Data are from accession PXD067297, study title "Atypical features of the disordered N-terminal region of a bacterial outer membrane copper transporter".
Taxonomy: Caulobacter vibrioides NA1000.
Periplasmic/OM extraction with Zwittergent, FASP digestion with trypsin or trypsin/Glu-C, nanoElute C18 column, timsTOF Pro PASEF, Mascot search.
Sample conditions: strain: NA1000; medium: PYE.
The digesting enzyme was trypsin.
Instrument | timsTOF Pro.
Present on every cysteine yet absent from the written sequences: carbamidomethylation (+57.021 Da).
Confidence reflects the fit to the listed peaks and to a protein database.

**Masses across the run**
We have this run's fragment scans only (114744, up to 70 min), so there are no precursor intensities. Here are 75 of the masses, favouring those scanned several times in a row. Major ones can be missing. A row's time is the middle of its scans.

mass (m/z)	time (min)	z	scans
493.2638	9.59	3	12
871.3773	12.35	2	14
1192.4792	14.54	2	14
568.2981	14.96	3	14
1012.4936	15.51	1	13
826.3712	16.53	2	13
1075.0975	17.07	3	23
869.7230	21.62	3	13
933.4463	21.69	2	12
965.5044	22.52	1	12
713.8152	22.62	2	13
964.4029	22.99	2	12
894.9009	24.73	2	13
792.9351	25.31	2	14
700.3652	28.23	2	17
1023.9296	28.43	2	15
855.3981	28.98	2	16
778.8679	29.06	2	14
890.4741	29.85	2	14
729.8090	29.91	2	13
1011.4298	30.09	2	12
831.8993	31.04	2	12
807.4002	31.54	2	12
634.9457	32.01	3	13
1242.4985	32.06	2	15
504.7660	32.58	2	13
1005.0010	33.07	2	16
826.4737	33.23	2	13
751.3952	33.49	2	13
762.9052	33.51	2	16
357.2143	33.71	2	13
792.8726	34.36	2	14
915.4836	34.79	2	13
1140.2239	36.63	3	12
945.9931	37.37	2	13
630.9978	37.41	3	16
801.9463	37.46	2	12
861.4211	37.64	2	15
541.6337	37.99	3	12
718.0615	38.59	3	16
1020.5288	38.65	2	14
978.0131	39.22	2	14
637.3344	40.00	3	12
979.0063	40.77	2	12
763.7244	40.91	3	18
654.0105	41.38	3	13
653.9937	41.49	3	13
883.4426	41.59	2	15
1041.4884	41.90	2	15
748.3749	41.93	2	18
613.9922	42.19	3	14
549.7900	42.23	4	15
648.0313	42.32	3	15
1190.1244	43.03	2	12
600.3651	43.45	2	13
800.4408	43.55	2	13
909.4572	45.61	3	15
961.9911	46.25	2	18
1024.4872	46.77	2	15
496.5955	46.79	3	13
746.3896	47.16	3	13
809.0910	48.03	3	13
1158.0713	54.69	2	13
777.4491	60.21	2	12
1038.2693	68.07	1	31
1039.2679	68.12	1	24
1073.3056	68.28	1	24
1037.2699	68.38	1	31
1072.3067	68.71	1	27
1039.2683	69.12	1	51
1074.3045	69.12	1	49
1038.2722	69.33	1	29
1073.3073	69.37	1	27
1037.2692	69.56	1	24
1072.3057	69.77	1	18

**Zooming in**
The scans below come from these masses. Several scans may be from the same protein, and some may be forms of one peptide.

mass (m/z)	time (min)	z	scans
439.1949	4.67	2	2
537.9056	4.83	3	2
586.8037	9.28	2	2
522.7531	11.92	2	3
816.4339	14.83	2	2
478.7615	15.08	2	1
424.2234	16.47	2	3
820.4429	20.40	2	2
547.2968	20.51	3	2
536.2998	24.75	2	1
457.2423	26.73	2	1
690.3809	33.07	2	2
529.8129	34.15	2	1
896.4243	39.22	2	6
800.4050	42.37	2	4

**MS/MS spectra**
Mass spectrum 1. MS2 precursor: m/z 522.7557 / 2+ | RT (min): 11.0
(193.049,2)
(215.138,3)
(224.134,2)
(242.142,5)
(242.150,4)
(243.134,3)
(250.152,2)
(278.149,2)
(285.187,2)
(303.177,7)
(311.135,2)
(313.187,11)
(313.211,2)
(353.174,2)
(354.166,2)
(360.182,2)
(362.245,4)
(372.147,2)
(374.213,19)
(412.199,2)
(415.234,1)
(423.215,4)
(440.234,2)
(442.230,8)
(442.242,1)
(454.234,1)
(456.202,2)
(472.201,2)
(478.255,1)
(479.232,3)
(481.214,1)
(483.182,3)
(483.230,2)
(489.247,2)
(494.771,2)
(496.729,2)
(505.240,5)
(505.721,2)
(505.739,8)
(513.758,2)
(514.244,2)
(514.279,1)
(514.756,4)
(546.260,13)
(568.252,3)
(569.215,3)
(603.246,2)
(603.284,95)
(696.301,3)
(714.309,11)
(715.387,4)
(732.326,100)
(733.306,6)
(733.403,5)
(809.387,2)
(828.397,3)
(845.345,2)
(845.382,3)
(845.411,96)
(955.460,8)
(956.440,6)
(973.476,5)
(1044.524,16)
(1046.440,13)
ID: AQLEGGDAAGR - 0.99
Protein: Sodium export permease protein (CCNA_03407, A0A0H3CBI4)
Marked peaks: int. LE-CO 215.138, int. QL 242.150, int. LE 243.134, y3 303.177, b3 313.187, y4 374.213, y9^2 423.215, b4 442.230, y5 489.247, prec-H2O^2 513.758, prec-NH3^2 514.244, y6 546.260, y7 603.284, y8-H2O 714.309, y8 732.326, y9 845.411, y10-H2O 955.460, y10-NH3 956.440, y10 973.476

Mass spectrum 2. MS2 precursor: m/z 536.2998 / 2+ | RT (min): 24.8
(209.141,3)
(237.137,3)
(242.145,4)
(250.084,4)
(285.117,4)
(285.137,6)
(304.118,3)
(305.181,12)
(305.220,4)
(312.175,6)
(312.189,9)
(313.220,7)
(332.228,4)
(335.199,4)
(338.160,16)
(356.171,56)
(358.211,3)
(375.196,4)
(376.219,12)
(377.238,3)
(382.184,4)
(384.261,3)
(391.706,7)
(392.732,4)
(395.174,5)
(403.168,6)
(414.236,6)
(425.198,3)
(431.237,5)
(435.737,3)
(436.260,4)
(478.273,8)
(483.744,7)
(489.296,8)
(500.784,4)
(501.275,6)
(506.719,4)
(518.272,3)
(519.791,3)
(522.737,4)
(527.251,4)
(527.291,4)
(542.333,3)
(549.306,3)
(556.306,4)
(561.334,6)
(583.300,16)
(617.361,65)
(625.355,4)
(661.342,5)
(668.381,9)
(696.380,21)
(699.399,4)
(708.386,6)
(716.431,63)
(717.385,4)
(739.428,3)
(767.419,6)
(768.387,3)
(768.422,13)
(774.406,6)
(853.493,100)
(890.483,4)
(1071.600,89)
ID: AFHVGALATGK - 0.99
Protein: Sodium export permease protein (CCNA_03407, A0A0H3CBI4)
Marked peaks: int. FH 285.137, y3 305.181, b3-H2O 338.160, b3 356.171, y4-H2O 358.211, y4 376.219, y5 489.296, y10^2 500.784, prec-H2O^2 527.291, y6-H2O 542.333, b6 583.300, y7 617.361, b7 696.380, y8-NH3 699.399, y8 716.431, a8 739.428, b8 767.419, y9 853.493, prec 1071.600

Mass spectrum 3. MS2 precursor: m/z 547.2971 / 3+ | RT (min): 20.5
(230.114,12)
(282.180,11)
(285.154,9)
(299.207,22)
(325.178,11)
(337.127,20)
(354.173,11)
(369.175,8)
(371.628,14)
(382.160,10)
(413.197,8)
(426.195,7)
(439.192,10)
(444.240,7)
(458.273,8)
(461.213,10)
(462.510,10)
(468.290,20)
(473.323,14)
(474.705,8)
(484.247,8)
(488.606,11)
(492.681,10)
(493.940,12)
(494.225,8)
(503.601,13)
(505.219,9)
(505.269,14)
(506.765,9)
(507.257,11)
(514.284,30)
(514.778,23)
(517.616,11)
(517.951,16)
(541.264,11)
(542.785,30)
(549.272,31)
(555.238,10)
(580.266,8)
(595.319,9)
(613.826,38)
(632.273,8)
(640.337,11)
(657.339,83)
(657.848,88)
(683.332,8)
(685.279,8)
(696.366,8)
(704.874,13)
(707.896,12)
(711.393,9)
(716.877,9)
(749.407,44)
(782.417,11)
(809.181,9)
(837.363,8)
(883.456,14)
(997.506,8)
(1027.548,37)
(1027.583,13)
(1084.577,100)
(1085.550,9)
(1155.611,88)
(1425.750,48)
ID: AAALSAAGPEAQEAVRK - 0.90
Protein: Sodium export permease protein (CCNA_03407, A0A0H3CBI4)
Marked peaks: int. SAA 230.114, int. PEAQ 426.195, y4 473.323, y9-H2O^2 505.269, y9^2 514.284, y10^2 542.785, int. PEAQE 555.238, b8-H2O 595.319, y12^2 613.826, y13^2 657.339, y14-H2O^2 704.874, y15^2 749.407, y9 1027.548, y10 1084.577, y11 1155.611

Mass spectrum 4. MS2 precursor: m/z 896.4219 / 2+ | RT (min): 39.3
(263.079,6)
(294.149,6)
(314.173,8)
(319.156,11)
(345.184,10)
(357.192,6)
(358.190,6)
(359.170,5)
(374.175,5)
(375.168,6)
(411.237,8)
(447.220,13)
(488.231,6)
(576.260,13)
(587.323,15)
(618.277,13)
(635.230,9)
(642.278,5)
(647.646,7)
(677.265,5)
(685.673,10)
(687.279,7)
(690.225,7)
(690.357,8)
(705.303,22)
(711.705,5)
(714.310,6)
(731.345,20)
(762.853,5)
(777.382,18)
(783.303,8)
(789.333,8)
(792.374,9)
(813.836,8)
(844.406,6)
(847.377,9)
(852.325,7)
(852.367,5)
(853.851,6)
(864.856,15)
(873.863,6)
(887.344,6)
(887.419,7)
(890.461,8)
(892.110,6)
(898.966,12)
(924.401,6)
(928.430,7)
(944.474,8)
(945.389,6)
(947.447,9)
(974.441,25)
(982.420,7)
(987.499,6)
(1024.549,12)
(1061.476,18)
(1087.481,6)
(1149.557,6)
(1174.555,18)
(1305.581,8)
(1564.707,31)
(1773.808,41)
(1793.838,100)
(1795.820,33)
ID: VGAQMMLDQLEEQDGK - 0.90
Protein: Cyclic-di-GMP phosphodiesterase, flagellum assembly factor TipF (tipF, A0A0H3C7P6)
Marked peaks: y3 319.156, y4 447.220, y5 576.260, b6 618.277, y6 705.303, b7 731.345, prec-H2O^2 887.419, y8-H2O 928.430, b9 974.441, y9 1061.476, y10 1174.555, y11 1305.581, y13 1564.707

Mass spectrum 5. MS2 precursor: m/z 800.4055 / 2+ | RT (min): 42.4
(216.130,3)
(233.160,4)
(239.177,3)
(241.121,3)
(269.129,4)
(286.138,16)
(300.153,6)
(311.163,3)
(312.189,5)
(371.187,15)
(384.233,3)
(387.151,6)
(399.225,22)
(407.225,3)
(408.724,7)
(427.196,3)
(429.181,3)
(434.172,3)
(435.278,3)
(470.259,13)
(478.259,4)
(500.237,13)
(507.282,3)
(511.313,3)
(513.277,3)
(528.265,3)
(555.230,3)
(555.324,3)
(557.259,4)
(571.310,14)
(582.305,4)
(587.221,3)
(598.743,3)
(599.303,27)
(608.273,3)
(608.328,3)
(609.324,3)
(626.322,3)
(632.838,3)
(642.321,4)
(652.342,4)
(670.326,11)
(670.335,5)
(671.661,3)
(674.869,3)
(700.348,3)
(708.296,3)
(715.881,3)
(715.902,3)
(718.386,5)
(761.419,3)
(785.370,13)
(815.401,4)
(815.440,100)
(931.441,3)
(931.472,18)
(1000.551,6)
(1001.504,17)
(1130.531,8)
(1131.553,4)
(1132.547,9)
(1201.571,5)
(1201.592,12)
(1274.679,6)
ID: DAVLAEADPPADFIR - 0.99
Protein: Cyclic-di-GMP phosphodiesterase, flagellum assembly factor TipF (tipF, A0A0H3C7P6)
Marked peaks: b3 286.138, int. AEAD 387.151, b4 399.225, y3 435.278, b5 470.259, y10-NH3^2 557.259, a6 571.310, b6 599.303, b7-H2O 652.342, b7 670.335, y6 718.386, b8 785.370, y7 815.440, y9 1001.504, y10 1130.531, y11 1201.592

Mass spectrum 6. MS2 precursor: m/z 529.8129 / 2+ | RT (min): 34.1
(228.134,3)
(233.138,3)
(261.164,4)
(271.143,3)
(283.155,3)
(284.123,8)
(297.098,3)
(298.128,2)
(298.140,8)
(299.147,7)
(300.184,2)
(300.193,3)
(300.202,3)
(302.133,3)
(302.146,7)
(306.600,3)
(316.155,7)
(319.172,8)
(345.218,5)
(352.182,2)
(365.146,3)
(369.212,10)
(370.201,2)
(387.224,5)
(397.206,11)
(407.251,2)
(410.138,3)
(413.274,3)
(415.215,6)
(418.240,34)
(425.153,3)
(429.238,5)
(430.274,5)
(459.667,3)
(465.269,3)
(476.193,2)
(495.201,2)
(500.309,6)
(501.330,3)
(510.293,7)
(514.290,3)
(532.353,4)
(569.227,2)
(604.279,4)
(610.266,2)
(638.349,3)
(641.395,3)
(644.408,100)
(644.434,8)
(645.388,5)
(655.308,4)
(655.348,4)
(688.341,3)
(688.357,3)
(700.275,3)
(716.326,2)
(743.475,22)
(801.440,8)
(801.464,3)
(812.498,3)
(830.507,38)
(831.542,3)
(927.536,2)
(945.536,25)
ID: LDSVLIVSGR - 0.99
Protein: Sodium export permease protein (CCNA_03407, A0A0H3CBI4)
Marked peaks: int. DSV-H2O 284.123, b3-H2O 298.140, int. SVL 300.193, int. DSV 302.133, y3-NH3 302.146, b3 316.155, y3 319.172, a4 387.224, b4-H2O 397.206, int. SVLI 413.274, b4 415.215, y4 418.240, b5-H2O 510.293, y5-NH3 514.290, y6 644.408, y7 743.475, y8-H2O 812.498, y8 830.507, y9-H2O 927.536, y9 945.536

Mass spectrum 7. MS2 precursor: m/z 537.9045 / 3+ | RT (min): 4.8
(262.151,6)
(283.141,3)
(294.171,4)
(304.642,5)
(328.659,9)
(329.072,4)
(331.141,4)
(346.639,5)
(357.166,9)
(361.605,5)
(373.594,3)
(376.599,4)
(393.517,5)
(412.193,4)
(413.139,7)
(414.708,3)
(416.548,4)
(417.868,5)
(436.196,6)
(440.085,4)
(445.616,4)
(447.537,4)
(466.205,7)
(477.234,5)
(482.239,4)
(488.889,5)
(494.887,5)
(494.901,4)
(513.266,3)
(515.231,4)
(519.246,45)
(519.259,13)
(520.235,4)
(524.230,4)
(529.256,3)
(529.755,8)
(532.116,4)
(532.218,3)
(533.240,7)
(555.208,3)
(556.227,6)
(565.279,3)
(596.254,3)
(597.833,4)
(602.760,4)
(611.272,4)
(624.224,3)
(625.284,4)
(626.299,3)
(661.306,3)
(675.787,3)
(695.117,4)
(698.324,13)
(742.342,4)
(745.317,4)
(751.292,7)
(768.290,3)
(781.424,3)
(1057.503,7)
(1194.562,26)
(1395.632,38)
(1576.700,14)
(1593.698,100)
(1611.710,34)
ID: ESGSGHSSGLGHQESR - 0.99
Protein: Hornerin (HRNR, Q86YZ3, Homo sapiens), a common contaminant
Marked peaks: y2 262.151, y5^2 328.659, y6^2 357.166, y9-NH3^2 477.234, y4 519.246, y10^2 529.256, b6 555.208, b13-NH3^2 602.760, b13^2 611.272, y12^2 626.299, y13-NH3^2 661.306, b14^2 675.787, y14^2 698.324, b9-H2O 768.290, y10 1057.503, y11 1194.562, y14 1395.632, prec 1611.710

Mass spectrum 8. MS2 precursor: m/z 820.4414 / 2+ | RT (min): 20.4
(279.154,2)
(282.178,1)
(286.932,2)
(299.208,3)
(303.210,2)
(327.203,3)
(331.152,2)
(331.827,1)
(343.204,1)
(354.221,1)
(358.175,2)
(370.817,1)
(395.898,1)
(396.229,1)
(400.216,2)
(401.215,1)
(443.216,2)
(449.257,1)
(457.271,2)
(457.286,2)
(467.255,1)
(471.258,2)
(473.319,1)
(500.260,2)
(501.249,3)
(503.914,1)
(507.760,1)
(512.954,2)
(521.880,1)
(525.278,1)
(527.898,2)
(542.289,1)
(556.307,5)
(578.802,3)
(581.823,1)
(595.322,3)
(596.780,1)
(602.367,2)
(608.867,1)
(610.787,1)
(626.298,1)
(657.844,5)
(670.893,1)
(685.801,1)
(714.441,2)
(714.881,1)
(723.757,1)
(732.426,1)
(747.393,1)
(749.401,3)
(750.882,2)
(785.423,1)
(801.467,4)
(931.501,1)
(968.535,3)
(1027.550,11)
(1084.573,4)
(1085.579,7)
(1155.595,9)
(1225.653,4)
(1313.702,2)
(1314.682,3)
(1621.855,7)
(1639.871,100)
The same neutral mass as scan 3, in a different charge state and at about the same time. Recurring here: scan 3's y4, y9, y10, y11 and y15^2.
ID: AAALSAAGPEAQEAVRK - 0.99
Protein: Sodium export permease protein (CCNA_03407, A0A0H3CBI4)
Marked peaks: a4 299.208, y2 303.210, b4 327.203, b5-H2O 396.229, b6-H2O 467.255, y4 473.319, b7 556.307, b8-H2O 595.322, y5 602.367, b16^2 747.393, y15^2 749.401, y7 801.467, y9 1027.550, y10 1084.573, y11 1155.595, y13 1313.702, prec 1639.871

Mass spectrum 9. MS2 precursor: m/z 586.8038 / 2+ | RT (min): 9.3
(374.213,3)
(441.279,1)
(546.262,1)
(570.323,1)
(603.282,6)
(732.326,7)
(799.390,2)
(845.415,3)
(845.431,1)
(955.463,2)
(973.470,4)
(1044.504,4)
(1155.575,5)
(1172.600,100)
Relative to scan 1, this peptide measures about 128.10 Da heavier. The peaks in common include that scan's y4, y6, y7, y8, y9 and y10. Moved by the same mass: scan 1's b3 to 441.279 (b4 here), b4 to 570.323 (b5 here).
ID: KAQLEGGDAAGR - 0.99
Protein: Sodium export permease protein (CCNA_03407, A0A0H3CBI4)
Marked peaks: y4 374.213, b4 441.279, y6 546.262, b5 570.323, y7 603.282, y8 732.326, b8 799.390, y9 845.415, y10-H2O 955.463, y10 973.470, y11 1044.504, prec 1172.600

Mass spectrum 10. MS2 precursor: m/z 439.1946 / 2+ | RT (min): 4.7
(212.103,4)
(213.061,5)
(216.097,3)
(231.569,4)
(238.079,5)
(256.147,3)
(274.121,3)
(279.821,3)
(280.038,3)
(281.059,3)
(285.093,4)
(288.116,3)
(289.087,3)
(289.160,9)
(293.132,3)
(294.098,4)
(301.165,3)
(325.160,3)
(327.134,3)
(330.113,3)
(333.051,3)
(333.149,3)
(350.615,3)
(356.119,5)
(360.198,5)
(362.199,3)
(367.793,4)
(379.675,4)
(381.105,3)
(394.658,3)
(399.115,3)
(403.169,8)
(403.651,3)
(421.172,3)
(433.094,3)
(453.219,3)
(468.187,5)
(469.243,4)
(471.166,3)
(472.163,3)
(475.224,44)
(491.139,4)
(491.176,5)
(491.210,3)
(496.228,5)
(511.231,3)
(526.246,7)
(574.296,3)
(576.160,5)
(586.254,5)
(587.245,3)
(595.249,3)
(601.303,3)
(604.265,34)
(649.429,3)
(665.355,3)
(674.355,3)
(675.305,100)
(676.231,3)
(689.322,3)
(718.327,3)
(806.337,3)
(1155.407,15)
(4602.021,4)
ID: AMAEDQGR - 0.99
Protein: Sodium export permease protein (CCNA_03407, A0A0H3CBI4)
Marked peaks: b3 274.121, y3 360.198, b4 403.169, y4 475.224, y5-H2O 586.254, y5-NH3 587.245, y5 604.265, y6 675.305, y7 806.337

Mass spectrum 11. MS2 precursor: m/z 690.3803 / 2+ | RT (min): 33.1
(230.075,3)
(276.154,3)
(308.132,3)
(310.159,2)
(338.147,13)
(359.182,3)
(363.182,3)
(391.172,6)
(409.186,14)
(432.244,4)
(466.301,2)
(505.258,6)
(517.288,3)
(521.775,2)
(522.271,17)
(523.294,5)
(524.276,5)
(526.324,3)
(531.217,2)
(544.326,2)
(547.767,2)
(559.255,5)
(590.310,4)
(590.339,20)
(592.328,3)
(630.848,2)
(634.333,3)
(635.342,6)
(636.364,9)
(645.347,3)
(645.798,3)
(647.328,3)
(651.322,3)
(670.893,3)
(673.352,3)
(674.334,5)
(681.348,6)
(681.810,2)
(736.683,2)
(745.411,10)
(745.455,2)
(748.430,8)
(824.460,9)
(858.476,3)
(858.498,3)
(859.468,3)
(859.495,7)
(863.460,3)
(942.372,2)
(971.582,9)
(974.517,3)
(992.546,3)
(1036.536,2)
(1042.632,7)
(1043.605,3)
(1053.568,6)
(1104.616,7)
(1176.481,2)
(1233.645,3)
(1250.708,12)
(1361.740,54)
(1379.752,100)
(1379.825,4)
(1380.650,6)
ID: EAHAILLDQIEK - 0.99
Protein: Cyclic-di-GMP phosphodiesterase, flagellum assembly factor TipF (tipF, A0A0H3C7P6)
Marked peaks: y2 276.154, b3 338.147, b4-H2O 391.172, b4 409.186, y4 517.288, b5 522.271, y10^2 590.339, b6 635.342, y6 745.411, b7 748.430, y7 858.498, b8 863.460, y8 971.582, y9 1042.632, b10 1104.616, b11 1233.645, y11 1250.708, prec 1379.752

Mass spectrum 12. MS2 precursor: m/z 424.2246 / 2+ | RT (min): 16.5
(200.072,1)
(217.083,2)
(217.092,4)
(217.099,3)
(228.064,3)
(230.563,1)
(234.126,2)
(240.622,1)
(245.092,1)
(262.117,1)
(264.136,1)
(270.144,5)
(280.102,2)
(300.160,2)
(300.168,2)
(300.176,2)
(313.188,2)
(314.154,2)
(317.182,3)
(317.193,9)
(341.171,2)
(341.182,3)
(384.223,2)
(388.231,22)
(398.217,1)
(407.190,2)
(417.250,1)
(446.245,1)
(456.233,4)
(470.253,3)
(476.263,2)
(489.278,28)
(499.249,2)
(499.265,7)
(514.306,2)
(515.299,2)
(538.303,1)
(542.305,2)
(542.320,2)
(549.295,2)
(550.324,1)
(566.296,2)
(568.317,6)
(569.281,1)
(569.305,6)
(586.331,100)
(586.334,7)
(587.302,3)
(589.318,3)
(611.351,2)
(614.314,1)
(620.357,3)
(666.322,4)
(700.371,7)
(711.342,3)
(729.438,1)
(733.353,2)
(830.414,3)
ID: FNPTAAAR - 0.99
Protein: Sodium export permease protein (CCNA_03407, A0A0H3CBI4)
Marked peaks: a2 234.126, b2-NH3 245.092, b2 262.117, int. PTA 270.144, y3-NH3 300.168, y3 317.193, int. PTAA 341.182, y4 388.231, y5 489.278, y6-H2O 568.317, y6-NH3 569.305, y6 586.331, y7 700.371

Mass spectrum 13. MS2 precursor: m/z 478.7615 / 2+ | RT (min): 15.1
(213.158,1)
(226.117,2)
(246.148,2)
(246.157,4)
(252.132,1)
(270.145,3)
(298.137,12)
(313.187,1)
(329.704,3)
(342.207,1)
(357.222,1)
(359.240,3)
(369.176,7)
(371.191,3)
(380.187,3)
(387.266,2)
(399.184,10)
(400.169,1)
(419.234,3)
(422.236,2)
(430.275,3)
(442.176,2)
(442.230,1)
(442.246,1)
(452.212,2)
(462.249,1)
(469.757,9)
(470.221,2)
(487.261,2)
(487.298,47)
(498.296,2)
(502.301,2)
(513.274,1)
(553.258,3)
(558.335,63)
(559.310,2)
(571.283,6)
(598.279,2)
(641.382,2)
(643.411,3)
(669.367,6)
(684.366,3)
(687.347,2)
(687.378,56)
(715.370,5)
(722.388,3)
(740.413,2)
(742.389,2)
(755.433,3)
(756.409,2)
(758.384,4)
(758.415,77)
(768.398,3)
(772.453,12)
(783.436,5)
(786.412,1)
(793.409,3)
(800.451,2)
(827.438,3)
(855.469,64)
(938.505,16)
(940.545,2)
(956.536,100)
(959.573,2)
ID: TPAEAGAIAR - 0.99
Protein: Sodium export permease protein (CCNA_03407, A0A0H3CBI4)
Marked peaks: y2 246.157, b3-H2O 252.132, b3 270.145, int. AGAI 313.187, y3 359.240, int. PAEA 369.176, a4 371.191, b4 399.184, y9-H2O^2 419.234, y4 430.275, a5 442.230, b5-H2O 452.212, prec-H2O^2 469.757, b5 470.221, y5 487.298, y6 558.335, b7 598.279, y7-H2O 669.367, y7 687.378, y8 758.415, y9 855.469

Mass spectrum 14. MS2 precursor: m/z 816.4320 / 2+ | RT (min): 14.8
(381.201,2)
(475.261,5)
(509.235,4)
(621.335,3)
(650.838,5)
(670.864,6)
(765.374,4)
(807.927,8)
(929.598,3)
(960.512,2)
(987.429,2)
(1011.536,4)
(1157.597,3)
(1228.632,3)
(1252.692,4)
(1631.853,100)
ID: LEHQLTHQVAAASAR - 0.90
Protein: Cyclic-di-GMP phosphodiesterase, flagellum assembly factor TipF (tipF, A0A0H3C7P6)
Marked peaks: y5 475.261, b5 621.335, prec-NH3^2 807.927, y10 1011.536, b10 1157.597, b11 1228.632, y12 1252.692, prec 1631.853

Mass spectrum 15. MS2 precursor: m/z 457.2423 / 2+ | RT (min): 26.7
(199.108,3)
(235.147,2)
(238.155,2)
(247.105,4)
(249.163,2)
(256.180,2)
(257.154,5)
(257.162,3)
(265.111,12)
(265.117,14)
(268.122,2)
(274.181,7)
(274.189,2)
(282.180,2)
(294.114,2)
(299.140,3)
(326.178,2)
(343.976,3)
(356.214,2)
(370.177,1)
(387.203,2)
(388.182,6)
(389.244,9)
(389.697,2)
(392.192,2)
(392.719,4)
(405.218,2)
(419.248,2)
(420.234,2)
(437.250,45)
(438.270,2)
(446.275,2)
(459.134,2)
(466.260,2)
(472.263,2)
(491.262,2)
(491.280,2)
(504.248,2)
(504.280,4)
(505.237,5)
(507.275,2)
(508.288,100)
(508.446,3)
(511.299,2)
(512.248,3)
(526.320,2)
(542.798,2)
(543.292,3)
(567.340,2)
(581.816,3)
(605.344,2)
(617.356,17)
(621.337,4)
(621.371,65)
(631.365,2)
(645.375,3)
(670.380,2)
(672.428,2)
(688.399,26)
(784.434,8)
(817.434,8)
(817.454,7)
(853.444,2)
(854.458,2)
ID: EYLAYVR - 0.99
Protein: Sodium export permease protein (CCNA_03407, A0A0H3CBI4)
Marked peaks: y2-NH3 257.162, a2 265.117, y2 274.189, b3-H2O 388.182, y6^2 392.719, y3 437.250, y4-NH3 491.262, y4 508.288, y5 621.371, y6 784.434

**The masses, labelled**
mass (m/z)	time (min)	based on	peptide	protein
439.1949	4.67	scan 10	AMAEDQGR	Sodium export permease protein (A0A0H3CBI4)
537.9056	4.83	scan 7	ESGSGHSSGLGHQESR	HRNR of Homo sapiens, a contaminant
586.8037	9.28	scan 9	KAQLEGGDAAGR	Sodium export permease protein (A0A0H3CBI4)
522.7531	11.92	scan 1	AQLEGGDAAGR	Sodium export permease protein (A0A0H3CBI4)
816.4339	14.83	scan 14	LEHQLTHQVAAASAR	tipF
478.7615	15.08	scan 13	TPAEAGAIAR	Sodium export permease protein (A0A0H3CBI4)
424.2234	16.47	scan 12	FNPTAAAR	Sodium export permease protein (A0A0H3CBI4)
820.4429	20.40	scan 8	AAALSAAGPEAQEAVRK	Sodium export permease protein (A0A0H3CBI4)
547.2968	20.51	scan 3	AAALSAAGPEAQEAVRK	Sodium export permease protein (A0A0H3CBI4)
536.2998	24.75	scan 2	AFHVGALATGK	Sodium export permease protein (A0A0H3CBI4)
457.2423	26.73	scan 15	EYLAYVR	Sodium export permease protein (A0A0H3CBI4)
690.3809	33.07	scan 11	EAHAILLDQIEK	tipF
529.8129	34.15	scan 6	LDSVLIVSGR	Sodium export permease protein (A0A0H3CBI4)
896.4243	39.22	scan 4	VGAQMMLDQLEEQDGK	tipF
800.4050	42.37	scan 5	DAVLAEADPPADFIR	tipF

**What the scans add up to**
- Scans 1, 2, 3, 6, 8, 9, 10, 12, 13 and 15: 9 peptides of Sodium export permease protein (CCNA_03407, A0A0H3CBI4). These scans cover residues 11-17, 68-75, 83-110, 116-123, 145-154, 162-171 and 450-460 of its 476 residues.
- Scans 4, 5, 11 and 14: 4 peptides of Cyclic-di-GMP phosphodiesterase, flagellum assembly factor TipF (tipF, A0A0H3C7P6). These scans cover residues 100-111, 152-166, 353-368 and 428-442 of its 452 residues.